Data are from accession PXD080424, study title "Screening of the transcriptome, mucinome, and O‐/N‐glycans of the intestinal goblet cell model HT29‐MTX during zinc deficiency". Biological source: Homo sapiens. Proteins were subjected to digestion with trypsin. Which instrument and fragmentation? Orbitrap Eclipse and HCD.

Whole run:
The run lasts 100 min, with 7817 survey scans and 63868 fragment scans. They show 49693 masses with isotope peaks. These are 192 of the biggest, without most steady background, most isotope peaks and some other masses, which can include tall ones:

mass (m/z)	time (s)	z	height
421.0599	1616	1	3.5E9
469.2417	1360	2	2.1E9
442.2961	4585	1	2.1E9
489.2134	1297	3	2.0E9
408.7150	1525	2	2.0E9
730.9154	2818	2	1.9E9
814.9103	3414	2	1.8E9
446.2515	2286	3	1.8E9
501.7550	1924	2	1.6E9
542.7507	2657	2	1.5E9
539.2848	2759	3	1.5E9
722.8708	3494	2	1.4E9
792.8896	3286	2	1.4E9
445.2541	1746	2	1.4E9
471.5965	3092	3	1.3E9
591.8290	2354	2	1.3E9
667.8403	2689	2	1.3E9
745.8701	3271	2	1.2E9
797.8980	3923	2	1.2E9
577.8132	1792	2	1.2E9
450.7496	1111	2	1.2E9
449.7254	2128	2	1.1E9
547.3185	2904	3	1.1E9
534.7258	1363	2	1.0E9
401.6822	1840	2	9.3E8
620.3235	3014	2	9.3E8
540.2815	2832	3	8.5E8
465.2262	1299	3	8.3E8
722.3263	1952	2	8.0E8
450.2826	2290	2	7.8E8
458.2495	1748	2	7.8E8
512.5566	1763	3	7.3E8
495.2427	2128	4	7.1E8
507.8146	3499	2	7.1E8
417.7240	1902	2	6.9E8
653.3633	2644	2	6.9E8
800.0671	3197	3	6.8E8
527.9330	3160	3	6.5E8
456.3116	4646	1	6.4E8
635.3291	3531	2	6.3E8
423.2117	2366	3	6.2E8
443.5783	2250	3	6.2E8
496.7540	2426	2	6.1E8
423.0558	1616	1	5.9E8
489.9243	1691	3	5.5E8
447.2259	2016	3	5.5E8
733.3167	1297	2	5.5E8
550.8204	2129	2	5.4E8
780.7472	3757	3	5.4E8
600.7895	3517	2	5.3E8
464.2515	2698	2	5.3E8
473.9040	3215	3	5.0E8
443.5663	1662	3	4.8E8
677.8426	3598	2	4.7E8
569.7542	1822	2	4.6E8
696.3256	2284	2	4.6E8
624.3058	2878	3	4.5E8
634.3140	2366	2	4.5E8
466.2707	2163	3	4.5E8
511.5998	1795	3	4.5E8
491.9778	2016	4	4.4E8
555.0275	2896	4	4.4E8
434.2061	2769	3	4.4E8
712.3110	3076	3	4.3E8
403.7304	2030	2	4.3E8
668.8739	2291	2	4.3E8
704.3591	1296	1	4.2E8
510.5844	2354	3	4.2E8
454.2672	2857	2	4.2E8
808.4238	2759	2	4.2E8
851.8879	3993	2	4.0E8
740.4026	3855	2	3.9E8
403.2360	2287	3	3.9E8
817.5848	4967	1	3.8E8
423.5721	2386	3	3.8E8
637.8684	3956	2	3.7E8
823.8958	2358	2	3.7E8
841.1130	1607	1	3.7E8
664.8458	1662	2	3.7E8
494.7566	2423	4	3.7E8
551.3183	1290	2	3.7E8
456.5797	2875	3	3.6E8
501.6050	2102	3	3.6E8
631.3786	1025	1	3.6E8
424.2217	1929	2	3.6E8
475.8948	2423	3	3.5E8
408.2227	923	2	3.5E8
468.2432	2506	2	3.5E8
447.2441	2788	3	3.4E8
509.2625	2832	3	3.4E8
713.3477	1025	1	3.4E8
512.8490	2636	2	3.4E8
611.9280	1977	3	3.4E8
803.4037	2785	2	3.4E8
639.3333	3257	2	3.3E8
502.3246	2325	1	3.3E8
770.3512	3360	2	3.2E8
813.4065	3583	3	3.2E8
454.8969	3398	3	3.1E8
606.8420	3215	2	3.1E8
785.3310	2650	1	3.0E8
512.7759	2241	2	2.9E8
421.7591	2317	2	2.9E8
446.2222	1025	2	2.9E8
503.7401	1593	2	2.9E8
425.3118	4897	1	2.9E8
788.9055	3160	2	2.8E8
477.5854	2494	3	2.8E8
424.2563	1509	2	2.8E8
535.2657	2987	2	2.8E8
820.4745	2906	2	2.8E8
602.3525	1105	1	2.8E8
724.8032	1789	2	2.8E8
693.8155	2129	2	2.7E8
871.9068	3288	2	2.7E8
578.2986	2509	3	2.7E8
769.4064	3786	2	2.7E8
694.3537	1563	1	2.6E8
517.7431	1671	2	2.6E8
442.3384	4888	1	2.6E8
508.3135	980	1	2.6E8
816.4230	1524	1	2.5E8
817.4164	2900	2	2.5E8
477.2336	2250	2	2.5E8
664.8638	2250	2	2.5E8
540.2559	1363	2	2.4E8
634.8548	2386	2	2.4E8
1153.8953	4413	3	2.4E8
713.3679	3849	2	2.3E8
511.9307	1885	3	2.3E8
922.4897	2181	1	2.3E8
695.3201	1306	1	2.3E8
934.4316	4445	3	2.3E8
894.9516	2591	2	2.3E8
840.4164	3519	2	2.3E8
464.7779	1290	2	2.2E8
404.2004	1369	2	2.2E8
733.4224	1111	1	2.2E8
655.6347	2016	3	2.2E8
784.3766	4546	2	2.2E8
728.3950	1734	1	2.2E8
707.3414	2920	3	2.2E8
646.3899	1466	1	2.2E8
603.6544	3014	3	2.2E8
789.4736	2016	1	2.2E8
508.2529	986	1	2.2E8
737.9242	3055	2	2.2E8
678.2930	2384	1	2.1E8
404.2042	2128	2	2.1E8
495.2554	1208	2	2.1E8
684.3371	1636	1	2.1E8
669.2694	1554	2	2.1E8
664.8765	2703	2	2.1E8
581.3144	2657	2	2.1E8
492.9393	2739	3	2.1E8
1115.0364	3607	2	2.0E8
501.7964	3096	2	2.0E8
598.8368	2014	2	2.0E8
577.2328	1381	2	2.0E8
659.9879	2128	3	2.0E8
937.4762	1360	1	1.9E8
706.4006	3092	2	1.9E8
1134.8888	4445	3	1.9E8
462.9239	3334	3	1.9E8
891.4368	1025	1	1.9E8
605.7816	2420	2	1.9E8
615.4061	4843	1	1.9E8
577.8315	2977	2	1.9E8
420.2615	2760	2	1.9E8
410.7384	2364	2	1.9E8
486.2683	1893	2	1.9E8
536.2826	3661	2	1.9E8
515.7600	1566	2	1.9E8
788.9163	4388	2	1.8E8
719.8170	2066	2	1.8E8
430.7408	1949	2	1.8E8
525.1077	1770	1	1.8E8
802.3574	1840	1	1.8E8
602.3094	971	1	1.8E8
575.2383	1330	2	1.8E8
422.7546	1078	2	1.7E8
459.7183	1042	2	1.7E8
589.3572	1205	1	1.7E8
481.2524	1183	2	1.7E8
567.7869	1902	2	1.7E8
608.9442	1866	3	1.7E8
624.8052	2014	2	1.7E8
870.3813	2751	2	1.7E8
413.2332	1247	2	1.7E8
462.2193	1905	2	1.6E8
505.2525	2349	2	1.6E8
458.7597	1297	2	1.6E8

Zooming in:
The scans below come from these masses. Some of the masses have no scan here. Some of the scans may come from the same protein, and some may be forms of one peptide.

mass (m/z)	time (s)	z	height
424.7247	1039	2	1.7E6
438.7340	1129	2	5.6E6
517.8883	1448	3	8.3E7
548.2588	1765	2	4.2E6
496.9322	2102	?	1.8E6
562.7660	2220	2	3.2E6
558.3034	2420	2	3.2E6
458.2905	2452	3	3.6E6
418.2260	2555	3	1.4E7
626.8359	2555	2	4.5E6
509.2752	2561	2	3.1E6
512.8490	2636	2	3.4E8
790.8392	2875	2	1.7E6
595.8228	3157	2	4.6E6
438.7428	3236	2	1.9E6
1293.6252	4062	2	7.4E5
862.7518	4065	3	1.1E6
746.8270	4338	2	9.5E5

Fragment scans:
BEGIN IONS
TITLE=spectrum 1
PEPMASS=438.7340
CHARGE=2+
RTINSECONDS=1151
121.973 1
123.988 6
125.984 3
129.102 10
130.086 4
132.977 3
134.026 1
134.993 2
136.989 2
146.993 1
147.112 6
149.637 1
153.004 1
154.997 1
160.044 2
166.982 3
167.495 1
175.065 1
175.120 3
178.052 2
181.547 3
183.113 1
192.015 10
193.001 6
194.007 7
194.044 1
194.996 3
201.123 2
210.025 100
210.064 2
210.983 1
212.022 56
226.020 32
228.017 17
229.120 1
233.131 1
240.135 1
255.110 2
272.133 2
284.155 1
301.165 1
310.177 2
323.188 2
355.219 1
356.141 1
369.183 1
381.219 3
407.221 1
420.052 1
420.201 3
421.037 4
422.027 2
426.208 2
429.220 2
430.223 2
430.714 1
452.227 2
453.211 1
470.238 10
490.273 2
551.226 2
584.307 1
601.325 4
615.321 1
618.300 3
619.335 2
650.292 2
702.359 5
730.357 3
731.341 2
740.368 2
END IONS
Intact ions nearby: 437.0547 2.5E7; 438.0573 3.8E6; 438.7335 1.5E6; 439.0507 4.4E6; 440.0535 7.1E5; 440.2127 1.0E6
Call: DRPTPYK
Est. probability: 90%
Matched peaks:
y1-H2O	129.102
b4	470.238
y1	147.112
a6	702.359
y1-NH3	130.086
y6 2+	381.219
b6	730.357
b2-NH3	255.110
parent-NH3 2+	430.223
b2	272.133
b4-H2O	452.227
y4-H2O	490.273
y2	310.177
b4-NH3	453.211
y3	407.221
b3	369.183

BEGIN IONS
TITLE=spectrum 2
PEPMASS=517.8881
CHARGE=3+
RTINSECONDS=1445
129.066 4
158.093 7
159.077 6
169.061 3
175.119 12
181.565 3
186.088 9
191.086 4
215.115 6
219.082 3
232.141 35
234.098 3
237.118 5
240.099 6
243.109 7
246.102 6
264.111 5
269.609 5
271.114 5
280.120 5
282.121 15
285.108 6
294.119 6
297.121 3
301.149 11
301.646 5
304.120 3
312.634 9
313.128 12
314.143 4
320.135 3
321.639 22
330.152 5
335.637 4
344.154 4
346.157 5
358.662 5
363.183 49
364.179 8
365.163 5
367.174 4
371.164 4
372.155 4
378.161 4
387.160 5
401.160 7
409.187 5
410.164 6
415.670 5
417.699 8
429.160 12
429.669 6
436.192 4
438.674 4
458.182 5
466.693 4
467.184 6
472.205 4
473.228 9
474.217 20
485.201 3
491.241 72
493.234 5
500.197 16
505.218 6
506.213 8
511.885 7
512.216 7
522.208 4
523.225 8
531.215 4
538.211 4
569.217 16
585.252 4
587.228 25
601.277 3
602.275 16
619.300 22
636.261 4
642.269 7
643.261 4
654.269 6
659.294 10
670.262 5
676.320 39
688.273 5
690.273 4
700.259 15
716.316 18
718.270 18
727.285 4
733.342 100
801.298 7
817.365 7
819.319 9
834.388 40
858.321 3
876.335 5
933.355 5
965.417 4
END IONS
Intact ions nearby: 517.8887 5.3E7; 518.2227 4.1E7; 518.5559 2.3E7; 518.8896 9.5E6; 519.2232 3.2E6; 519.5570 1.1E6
Call: unidentified

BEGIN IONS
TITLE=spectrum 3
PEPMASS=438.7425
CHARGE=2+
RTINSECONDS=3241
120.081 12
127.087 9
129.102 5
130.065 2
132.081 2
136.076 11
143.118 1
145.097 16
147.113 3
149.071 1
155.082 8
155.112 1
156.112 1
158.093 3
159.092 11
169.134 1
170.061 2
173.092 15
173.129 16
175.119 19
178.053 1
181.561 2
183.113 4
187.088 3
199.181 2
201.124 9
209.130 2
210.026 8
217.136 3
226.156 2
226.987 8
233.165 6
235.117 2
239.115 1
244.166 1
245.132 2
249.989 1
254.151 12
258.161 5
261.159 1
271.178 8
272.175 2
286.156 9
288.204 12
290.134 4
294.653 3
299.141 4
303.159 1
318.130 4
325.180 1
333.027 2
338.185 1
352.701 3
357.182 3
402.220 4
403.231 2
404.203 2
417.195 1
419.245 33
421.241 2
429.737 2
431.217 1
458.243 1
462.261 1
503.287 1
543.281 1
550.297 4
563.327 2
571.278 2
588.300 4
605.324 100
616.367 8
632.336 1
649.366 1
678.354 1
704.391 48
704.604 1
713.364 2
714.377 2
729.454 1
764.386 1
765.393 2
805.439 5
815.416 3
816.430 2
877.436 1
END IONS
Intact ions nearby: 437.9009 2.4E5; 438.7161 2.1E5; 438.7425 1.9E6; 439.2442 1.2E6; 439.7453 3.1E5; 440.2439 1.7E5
Call: ATVWMLR
Est. probability: 99%
Matched peaks:
y4	605.324
y5	704.391
y3	419.245
y1	175.119
a2	145.097
int(TV-CO)	173.129
b2	173.092
y2	288.204
b3-H2O	254.151
W immonium	159.092
int(VW)	286.156
int(TV)	201.124
y2-NH3	271.178
b2-H2O	155.082
y6	805.439
int(VW-CO)	258.161
y3-NH3	402.220
y4-NH3	588.300
int(WM)	318.130
int(WM-CO)	290.134
int(TV-H2O)	183.113
y1-NH3	158.093
y5 2+	352.701
y4-NH3 2+	294.653
int(ML-CO)	217.136
parent-H2O 2+	429.737
b5-H2O	571.278
int(ML)	245.132
int(VWM)	417.195
b4	458.243
a3	244.166

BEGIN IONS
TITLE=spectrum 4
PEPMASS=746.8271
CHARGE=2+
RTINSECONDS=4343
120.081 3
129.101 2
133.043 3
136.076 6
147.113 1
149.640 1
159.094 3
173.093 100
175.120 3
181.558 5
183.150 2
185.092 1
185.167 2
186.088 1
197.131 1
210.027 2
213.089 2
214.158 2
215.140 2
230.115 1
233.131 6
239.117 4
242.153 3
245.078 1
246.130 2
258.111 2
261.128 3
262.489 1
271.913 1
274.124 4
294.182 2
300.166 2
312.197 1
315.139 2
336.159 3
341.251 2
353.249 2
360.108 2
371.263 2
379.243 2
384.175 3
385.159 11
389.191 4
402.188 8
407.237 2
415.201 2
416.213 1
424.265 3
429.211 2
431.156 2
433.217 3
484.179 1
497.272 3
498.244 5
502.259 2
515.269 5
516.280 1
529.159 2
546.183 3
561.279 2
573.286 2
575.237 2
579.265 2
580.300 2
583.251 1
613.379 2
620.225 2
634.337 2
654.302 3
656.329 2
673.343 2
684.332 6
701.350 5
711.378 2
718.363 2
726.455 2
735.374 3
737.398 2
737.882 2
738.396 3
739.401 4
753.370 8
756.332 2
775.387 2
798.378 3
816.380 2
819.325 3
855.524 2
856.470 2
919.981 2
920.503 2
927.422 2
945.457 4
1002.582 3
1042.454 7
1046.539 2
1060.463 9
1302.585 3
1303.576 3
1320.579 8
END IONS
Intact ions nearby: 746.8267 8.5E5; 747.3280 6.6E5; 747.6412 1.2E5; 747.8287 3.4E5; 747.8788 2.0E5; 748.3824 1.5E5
Call: QLC(+57.02)LWDEDPYPG
Est. probability: 99%
Matched peaks:
y2	173.093
b3-NH3	385.159
b8	1060.463
b3	402.188
b10	1320.579
b8-H2O	1042.454
Y immonium	136.076
int(PY-CO)	233.131
b5-NH3	684.332
b4	515.269
b4-NH3	498.244
b5	701.350
int(LC(+57.02))	274.124
C(cam) immonium	133.043
b3-H2O	384.175
W immonium	159.094
y4	433.217
b2	242.153
y3	336.159
int(PY)	261.128
b6-H2O	798.378
a2	214.158
b6	816.380
b7-H2O	927.422
int(DP)	213.089
y4-H2O	415.201
int(C(+57.02)LWD)	575.237
int(LC(+57.02)-CO)	246.130
int(DED)	360.108
int(DE)	245.078
int(DP-CO)	185.092

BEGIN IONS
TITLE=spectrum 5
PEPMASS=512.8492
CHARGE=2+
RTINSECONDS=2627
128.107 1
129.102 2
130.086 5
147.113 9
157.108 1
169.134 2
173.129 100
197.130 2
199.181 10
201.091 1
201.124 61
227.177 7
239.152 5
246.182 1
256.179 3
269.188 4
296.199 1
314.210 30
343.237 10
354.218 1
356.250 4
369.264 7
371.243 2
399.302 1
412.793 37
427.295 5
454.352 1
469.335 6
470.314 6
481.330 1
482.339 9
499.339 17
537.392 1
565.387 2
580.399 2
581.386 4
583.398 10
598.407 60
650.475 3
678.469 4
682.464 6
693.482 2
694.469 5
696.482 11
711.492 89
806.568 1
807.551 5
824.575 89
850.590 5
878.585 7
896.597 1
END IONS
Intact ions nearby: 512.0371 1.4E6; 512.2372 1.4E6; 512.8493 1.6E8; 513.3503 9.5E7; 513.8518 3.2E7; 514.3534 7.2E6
Call: LTIRLPLAK
Est. probability: 25%
Matched peaks:
y2-NH3	201.124
y3-NH3	314.210
y1	147.113
b8	878.585
b7	807.551
b6	694.469
a8	850.590
y1-NH3	130.086
y1-H2O	129.102
b2-H2O	197.130

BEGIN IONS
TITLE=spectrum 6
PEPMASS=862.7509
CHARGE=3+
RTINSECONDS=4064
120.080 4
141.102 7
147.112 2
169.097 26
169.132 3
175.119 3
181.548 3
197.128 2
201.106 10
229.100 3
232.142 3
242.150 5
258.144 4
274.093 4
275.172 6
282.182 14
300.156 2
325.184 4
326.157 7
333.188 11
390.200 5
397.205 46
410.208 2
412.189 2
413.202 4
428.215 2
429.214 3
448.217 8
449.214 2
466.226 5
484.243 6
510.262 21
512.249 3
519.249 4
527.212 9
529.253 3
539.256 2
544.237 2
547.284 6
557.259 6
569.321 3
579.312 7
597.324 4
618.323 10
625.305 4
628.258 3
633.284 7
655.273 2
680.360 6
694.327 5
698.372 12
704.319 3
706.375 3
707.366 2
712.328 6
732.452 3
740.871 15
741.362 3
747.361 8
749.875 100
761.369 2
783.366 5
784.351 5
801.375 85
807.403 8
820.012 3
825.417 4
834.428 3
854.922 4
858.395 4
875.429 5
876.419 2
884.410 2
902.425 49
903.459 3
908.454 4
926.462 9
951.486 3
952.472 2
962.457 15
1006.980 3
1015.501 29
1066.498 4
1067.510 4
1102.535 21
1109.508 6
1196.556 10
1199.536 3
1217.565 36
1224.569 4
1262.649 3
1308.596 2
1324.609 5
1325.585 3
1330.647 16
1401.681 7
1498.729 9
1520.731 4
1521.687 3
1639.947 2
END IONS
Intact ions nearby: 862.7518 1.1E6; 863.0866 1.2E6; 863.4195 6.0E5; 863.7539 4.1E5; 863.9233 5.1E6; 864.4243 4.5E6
Call: GALADEPPSLDPVQSFSQEAVDTGR
Est. probability: 99%
Matched peaks:
y19 2+	1015.501
y9	962.457
y3	333.188
y6	618.323
y11	1196.556
y4	448.217
y7	747.361
y10	1109.508
b6	557.259
y5	547.284
y8	875.429
b3	242.150
y12	1324.609
b11 M+1	1067.510
y8-NH3	858.395
b11	1066.498
F immonium	120.080
y14	1520.731
b10	951.486
y19-NH3 2+	1006.980
y2	232.142
y1	175.119
y8-H2O 2+	429.214
b13	1262.649
b5-H2O	410.208
b5	428.215
b6-H2O	539.256

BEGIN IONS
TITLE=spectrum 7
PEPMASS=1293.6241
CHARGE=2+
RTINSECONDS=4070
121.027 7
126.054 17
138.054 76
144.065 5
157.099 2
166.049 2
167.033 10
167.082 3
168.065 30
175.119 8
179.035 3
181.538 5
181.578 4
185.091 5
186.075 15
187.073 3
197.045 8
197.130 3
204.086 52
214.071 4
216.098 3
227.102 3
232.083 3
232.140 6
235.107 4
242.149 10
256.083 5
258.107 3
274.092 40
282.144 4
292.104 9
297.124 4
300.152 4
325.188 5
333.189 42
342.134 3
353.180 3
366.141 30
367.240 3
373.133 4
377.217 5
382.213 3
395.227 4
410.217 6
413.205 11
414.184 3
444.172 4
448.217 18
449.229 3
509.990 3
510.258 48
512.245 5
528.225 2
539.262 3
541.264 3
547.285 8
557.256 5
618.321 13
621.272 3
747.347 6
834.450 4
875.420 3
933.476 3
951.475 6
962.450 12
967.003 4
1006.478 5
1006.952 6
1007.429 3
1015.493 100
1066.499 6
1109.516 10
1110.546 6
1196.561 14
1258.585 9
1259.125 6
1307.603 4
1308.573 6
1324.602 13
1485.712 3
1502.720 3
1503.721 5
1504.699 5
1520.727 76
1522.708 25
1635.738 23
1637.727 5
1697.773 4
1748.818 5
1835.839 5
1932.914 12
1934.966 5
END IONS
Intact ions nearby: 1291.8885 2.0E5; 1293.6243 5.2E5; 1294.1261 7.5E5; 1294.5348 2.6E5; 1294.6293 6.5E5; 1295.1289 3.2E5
Same neutral mass as scan 6, in a different charge state and at about the same time. Recurring here: that scan's y6, y8, y9, y10, y11, y12, y14 and y19 2+.
Call: GALADEPPSLDPVQSFSQEAVDTGR
Est. probability: 99%
Matched peaks:
y19 2+	1015.493
y14	1520.727
int(PPSLD)	510.258
y3	333.189
y15	1635.738
y4	448.217
y11	1196.561
y6	618.321
y12	1324.602
y9	962.450
y18	1932.914
int(PSLD)	413.205
y10	1109.516
b3	242.149
y5	547.285
y1	175.119
b10	951.475
b11	1066.499
y2	232.140
int(PS)	185.091
b6	557.256
y16	1748.818
y14-NH3	1503.721
int(PVQ)	325.188
y19-H2O 2+	1006.478
int(PPSL)	395.227
int(SF)	235.107
int(PPS)	282.144
y12-NH3	1307.603
y14-H2O	1502.720
int(PV)	197.130
y8	875.420
b10-H2O	933.476
int(PS-H2O)	167.082
int(EP)	227.102
int(QS)	216.098
int(QE)	258.107

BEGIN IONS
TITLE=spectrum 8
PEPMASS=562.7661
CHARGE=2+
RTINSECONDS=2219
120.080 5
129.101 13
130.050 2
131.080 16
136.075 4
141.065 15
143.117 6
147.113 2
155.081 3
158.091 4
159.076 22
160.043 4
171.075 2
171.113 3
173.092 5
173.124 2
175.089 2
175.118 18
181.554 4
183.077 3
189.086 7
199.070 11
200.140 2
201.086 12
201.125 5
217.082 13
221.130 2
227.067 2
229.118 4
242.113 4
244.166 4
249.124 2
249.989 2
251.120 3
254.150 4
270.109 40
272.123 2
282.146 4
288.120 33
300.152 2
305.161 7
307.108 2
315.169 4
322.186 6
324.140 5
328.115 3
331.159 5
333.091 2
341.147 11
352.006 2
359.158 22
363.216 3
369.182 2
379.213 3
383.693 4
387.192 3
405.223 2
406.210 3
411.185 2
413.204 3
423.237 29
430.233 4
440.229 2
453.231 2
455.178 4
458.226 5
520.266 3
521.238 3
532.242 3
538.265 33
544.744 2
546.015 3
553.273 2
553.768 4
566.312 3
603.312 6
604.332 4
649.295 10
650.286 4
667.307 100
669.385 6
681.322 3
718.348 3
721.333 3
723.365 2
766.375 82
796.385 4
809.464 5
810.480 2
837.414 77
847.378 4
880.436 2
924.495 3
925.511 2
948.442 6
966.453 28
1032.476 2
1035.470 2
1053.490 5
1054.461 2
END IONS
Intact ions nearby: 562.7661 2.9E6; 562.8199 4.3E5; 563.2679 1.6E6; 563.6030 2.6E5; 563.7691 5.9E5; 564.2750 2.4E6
Call: ASEAVEDTFR
Est. probability: 99%
Matched peaks:
y5	667.307
y6	766.375
y7	837.414
b3-H2O	270.109
y4	538.265
b3	288.120
y3	423.237
y8	966.453
b2	159.076
b4	359.158
y1	175.118
a2	131.080
b2-H2O	141.065
int(SE)	217.082
int(EA)	201.086
b4-H2O	341.147
int(SE-H2O)	199.070
y5-H2O	649.295
int(SE-CO)	189.086
y2-NH3	305.161
y2	322.186
y8-H2O	948.442
int(AV-CO)	143.117
y9	1053.490
int(VE-CO)	201.125
b5	458.226
int(EA-CO)	173.092
F immonium	120.080
y1-NH3	158.091
int(VE)	229.118
a5	430.233
y6 2+	383.693
y5-NH3	650.286
parent-H2O 2+	553.768
int(SEAV)	387.192
int(EA-H2O)	183.077
y3-NH3	406.210
int(AV)	171.113
y4-NH3	521.238
int(TF)	249.124
y3-H2O	405.223
y9-H2O	1035.470
int(TF-CO)	221.130

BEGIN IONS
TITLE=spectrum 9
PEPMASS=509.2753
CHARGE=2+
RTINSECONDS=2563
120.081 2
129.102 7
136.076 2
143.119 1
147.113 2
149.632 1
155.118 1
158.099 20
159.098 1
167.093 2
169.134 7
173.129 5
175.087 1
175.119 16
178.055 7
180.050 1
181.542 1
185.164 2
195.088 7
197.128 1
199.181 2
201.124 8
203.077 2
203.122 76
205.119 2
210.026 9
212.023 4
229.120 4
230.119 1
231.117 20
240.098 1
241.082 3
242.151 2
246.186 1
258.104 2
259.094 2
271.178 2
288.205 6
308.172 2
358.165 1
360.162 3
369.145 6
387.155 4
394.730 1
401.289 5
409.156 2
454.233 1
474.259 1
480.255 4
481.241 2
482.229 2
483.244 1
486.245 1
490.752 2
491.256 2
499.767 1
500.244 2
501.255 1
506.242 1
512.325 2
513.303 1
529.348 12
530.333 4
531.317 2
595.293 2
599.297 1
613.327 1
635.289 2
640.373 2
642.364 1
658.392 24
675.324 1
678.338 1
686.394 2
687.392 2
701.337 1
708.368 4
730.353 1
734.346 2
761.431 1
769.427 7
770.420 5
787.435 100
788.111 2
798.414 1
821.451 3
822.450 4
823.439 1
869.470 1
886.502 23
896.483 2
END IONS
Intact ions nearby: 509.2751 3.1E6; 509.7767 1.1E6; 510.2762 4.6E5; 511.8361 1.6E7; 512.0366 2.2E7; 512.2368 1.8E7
Call: MVEEQLIR
Est. probability: 99%
Matched peaks:
y6	787.435
a2	203.122
y5	658.392
y7	886.502
b2	231.117
y1	175.119
y4	529.348
int(VE-CO)	201.124
y6-H2O	769.427
y2	288.205
int(EEQ-H2O)	369.145
y3	401.289
int(EEQ)	387.155
int(VE)	229.120
b3	360.162
int(EE-H2O)	241.082
y4-NH3	512.325
y5-H2O	640.373
y2-NH3	271.178
int(QL)	242.151
int(EE)	259.094
b6	730.353
y7-NH3	869.470
int(VEE)	358.165

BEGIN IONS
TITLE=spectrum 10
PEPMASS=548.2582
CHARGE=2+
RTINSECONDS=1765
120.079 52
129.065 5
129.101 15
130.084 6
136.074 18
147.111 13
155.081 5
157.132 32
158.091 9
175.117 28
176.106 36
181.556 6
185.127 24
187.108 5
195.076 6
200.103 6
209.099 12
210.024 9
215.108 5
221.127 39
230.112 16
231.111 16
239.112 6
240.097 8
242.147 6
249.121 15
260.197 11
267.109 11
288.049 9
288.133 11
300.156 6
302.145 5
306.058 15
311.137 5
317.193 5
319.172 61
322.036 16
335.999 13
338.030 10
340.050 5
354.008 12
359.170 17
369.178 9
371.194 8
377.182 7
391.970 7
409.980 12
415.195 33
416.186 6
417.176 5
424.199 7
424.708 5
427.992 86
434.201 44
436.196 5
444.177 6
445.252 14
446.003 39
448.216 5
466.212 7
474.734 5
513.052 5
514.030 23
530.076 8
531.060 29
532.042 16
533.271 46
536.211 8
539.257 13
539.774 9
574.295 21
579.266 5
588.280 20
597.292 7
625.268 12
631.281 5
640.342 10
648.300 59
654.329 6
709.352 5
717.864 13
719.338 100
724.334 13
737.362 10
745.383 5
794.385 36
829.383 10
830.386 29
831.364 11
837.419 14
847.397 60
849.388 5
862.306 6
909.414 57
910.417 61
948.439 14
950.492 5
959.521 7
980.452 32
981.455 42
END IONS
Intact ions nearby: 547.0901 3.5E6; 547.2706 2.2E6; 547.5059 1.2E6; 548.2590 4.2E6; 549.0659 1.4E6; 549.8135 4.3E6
Call: FTQADVDSGR
Est. probability: 99%
Matched peaks:
y7	719.338
y3	319.172
y8	847.397
y6	648.300
F immonium	120.079
y5	533.271
y4	434.201
a2	221.127
y8-H2O 2+	415.195
y1	175.117
b3-H2O	359.170
b2-H2O	231.111
b2	249.121
y9	948.439
parent-H2O 2+	539.257
y8-H2O	829.383
y1-NH3	158.091
b3	377.182
y8 2+	424.199
y9-NH3 2+	466.212
y4-H2O	416.186
y4-NH3	417.176
b4	448.216
y3-NH3	302.145
Likely co-fragmented peptide: IADGYEQAAR/2 at m/z 547.27, with b2 185.127, b3 300.156, y3 317.193, y4 445.252, y5 574.295, y6 737.362, y7 794.385

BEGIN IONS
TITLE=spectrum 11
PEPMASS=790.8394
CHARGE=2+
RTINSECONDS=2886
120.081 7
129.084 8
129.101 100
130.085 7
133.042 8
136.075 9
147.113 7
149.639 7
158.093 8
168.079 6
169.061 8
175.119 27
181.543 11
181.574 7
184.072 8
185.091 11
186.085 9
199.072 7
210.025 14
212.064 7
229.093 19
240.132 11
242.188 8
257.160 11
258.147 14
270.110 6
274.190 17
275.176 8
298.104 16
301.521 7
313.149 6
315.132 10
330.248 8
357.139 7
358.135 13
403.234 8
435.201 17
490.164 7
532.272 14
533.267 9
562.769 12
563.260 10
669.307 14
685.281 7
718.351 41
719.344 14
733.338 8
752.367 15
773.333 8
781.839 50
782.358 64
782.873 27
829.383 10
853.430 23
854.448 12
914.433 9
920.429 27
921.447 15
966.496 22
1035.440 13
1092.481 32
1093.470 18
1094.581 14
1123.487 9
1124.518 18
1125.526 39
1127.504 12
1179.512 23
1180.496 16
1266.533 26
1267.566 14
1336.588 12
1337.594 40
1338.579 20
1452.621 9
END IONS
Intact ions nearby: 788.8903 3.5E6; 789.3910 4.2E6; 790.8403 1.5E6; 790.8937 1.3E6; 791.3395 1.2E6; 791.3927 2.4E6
Call: QGESSGDMAWEEVR
Est. probability: 99%
Matched peaks:
parent-H2O 2+	781.839
y5	718.351
y9	1092.481
y1	175.119
y7	920.429
y11	1266.533
y10	1179.512
y2	274.190
b3-NH3	298.104
y4	532.272
y8	1035.440
y2-NH3	257.160
b3	315.132
y13	1452.621
b2	186.085
b2-NH3	169.061
a2	158.093
y3	403.234
b2-H2O	168.079

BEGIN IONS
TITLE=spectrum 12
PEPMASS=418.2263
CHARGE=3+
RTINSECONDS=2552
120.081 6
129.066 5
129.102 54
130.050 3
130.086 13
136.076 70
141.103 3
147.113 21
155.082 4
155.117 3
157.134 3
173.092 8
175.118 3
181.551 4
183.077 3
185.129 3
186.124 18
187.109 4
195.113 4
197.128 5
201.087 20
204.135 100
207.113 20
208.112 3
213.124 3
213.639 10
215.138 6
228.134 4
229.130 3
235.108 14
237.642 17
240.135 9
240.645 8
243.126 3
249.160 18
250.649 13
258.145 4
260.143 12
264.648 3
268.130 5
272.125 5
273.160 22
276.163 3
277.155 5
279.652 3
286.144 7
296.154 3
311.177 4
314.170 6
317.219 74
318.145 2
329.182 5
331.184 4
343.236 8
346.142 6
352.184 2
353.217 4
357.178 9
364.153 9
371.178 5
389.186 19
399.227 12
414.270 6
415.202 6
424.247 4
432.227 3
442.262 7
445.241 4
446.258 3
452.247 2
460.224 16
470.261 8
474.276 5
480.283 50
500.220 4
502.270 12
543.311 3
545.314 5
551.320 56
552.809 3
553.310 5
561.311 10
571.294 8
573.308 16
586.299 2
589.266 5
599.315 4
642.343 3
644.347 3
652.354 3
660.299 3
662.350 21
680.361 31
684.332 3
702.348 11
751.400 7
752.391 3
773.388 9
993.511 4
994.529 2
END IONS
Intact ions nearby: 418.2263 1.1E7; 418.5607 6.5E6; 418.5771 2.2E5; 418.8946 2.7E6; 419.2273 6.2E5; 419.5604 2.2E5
Call: MKEIAEAYLGK
Est. probability: 99%
Matched peaks:
y2	204.135
y3	317.219
Y immonium	136.076
y5	551.320
y1-H2O	129.102
y4	480.283
y6	680.361
y1	147.113
y6-H2O	662.350
int(AE)	201.087
int(AY-CO)	207.113
b3	389.186
int(YL-CO)	249.160
y2-H2O	186.124
b5	573.308
int(AY)	235.108
y1-NH3	130.086
b4	502.270
b2	260.143
b6	702.348
y10 2+	561.311
b7	773.388
int(EAY)	364.153
int(KE-H2O)	240.135
int(AE-CO)	173.092
y4 2+	240.645
y7	751.400
int(EAY-H2O)	346.142
int(EIA)	314.170
int(AEA)	272.125
a4	474.276
int(YL)	277.155
b3-H2O	371.178
a5	545.314
int(KE)	258.145
y2-NH3	187.109
b4-NH3 2+	243.126
int(AE-H2O)	183.077
int(IA-CO)	157.134
y5 2+	276.163
int(IA)	185.129

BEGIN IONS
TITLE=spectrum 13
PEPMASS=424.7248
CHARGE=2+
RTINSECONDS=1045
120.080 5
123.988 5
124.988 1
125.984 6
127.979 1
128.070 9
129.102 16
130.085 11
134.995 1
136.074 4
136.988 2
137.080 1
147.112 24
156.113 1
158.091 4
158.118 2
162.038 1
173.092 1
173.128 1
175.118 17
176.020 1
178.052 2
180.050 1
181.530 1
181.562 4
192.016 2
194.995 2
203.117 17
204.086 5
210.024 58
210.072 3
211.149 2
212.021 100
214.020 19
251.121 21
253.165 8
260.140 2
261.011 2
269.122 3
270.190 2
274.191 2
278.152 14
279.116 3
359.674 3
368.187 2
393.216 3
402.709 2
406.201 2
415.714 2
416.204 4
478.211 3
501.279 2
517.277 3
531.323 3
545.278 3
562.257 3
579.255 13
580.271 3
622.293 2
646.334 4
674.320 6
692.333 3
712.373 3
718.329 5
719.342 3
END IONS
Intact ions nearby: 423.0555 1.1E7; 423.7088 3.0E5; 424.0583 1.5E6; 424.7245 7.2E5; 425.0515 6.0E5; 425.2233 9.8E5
Call: LRTACER
Est. probability: 98%
Matched peaks:
y1	175.118
y5	579.255
b2-NH3	253.165
b6	674.320
y6-NH3	718.329
a6	646.334
y1-NH3	158.091
parent-NH3 2+	416.204
y6-NH3 2+	359.674
y4	478.211
b5	545.278
parent-H2O 2+	415.714
b2	270.190
y6 2+	368.187

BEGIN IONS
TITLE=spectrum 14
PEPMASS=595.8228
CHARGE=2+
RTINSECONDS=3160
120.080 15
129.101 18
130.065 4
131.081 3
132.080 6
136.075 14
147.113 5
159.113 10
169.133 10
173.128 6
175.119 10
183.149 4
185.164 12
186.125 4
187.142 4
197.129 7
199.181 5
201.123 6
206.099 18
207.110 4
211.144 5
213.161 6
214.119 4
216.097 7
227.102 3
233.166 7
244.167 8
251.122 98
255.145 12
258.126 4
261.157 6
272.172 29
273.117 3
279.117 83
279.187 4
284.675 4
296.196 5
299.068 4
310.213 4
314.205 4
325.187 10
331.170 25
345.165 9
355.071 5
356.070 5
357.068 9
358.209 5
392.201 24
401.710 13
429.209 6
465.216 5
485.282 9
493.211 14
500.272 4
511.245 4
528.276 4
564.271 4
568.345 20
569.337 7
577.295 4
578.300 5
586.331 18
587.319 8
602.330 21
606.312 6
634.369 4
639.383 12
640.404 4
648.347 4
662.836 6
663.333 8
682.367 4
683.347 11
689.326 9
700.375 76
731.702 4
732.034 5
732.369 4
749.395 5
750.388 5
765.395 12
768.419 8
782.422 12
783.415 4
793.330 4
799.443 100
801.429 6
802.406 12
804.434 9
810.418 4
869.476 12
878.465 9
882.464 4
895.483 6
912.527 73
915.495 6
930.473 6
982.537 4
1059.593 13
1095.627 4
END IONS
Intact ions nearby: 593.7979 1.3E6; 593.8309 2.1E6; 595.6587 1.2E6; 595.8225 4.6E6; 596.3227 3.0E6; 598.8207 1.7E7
Call: MFIVNTNVPR
Est. probability: 99%
Matched peaks:
y7	799.443
a2	251.122
b2	279.117
y6	700.375
y8	912.527
y2	272.172
b3	392.201
y5	586.331
F immonium	120.080
y9	1059.593
y2-NH3	255.145
int(IV-CO)	185.164
y7-NH3	782.422
y6-NH3	683.347
y1	175.119
int(VP-CO)	169.133
b6-NH3	689.326
y4	485.282
int(VP)	197.129
int(NT)	216.097
int(IV)	213.161
int(VNTN)	429.209
y6-H2O	682.367
int(VN-CO)	186.125
int(VN)	214.119

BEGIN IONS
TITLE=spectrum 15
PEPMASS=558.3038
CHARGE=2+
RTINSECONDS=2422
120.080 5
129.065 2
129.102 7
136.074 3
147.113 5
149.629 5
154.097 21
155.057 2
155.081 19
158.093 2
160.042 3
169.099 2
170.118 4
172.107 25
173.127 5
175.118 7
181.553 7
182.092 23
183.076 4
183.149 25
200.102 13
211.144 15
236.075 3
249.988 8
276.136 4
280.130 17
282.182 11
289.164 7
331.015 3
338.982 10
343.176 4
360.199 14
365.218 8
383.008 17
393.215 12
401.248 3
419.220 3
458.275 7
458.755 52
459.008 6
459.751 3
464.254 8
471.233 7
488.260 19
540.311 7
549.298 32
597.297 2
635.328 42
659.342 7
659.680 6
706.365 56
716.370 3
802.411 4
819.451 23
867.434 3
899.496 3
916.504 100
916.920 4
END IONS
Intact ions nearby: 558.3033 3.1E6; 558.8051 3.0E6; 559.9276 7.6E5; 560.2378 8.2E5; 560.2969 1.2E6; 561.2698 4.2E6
Call: QAPLAFQAGGR
Est. probability: 99%
Matched peaks:
y9	916.504
y7	706.365
y9 2+	458.755
y6	635.328
parent-H2O 2+	549.298
int(PL-CO)	183.149
a2	172.107
y8	819.451
b2-H2O	182.092
y5	488.260
b3-NH3	280.130
int(PL)	211.144
y4	360.199
b2	200.102
b4-NH3	393.215
int(APL)	282.182
b5-NH3	464.254
y1	175.118
y3	289.164
y5-NH3	471.233
F immonium	120.080
b2-NH3	183.076
y4-NH3	343.176
int(FQ)	276.136
b9-NH3	867.434
y1-NH3	158.093
int(AP)	169.099
int(AG)	129.065

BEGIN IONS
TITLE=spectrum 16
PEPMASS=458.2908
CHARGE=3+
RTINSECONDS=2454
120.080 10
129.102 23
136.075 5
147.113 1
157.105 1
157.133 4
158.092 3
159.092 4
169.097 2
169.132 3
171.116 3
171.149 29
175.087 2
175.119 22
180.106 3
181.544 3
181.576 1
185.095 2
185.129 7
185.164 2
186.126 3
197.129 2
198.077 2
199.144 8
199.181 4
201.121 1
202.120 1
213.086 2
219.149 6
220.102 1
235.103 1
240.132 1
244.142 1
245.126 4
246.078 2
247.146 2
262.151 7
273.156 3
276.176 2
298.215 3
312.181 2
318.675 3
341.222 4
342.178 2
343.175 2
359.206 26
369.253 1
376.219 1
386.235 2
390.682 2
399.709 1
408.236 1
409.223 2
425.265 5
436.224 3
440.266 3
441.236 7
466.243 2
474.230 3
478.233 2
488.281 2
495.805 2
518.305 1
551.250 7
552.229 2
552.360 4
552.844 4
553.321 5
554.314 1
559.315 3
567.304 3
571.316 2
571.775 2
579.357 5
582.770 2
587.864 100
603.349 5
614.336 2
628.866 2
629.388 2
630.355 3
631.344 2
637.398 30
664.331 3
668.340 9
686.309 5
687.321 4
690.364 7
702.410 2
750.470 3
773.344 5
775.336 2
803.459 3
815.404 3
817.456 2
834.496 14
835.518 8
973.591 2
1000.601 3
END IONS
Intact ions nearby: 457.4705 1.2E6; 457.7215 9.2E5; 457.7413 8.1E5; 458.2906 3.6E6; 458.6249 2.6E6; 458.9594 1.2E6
Call: VVAIRPAIQIHR
Est. probability: 99%
Matched peaks:
y10 2+	587.864
y11 2+	637.398
a2	171.149
y1	175.119
y7	834.496
b2	199.144
int(AI)	185.129
y10-NH3 2+	579.357
y3	425.265
y4	553.321
int(AI-CO)	157.133
y1-NH3	158.092
y8 2+	495.805
int(PA)	169.097
y2	312.181
y7-NH3	817.456
y3-NH3	408.236
Likely co-fragmented peptide: SGKYDLDFKSPDDPSR/4 at m/z 457.47, with y2 262.151, b3 273.156, y3 359.206, y4 474.230, b5 551.250, b6 664.331, y6 686.309, y7 773.344

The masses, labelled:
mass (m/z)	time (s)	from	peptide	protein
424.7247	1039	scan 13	LRTACER	HSPA8 (or a close relative)
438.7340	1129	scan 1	DRPTPYK	OAF
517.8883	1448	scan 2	unlabelled	-
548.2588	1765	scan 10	FTQADVDSGR	CSPG4
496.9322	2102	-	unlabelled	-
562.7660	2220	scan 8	ASEAVEDTFR	CSPG4
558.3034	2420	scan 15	QAPLAFQAGGR	CSPG4
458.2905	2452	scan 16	VVAIRPAIQIHR	CSPG4
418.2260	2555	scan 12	MKEIAEAYLGK	HSPA8
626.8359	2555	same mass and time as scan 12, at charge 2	MKEIAEAYLGK	HSPA8
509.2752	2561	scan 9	MVEEQLIR	CSPG4
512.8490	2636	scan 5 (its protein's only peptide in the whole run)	LTIRLPLAK (only a guess)	ROS1, if the peptide is right (rests on one peptide)
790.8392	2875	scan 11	QGESSGDMAWEEVR	CSPG4
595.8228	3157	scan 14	MFIVNTNVPR	MIF
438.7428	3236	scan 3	ATVWMLR	CSPG4
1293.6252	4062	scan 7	GALADEPPSLDPVQSFSQEAVDTGR	CSPG4
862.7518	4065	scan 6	GALADEPPSLDPVQSFSQEAVDTGR	CSPG4
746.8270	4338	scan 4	QLC(+57.02)LWDEDPYPG	OAF

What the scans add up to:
- Scans 1 and 4: 2 peptides of Out at first protein homolog (OAF, Q86UD1). These scans cover residues 236-242 and 262-273 of its 273 residues.
- Scans 3, 6, 7, 8, 9, 10, 11, 15 and 16: 8 peptides of Chondroitin sulfate proteoglycan 4 (CSPG4, Q6UVK1). These scans cover residues 236-246, 656-667, 782-788, 865-874, 991-1004, 1293-1317, 1424-1431 and 1894-1903 of its 2322 residues.
- Scans 12 and 13: 2 peptides of Heat shock cognate 71 kDa protein (HSPA8, P11142). These scans cover residues 127-137 and 263-269 of its 646 residues. 1 of the peptides could also come from a close relative.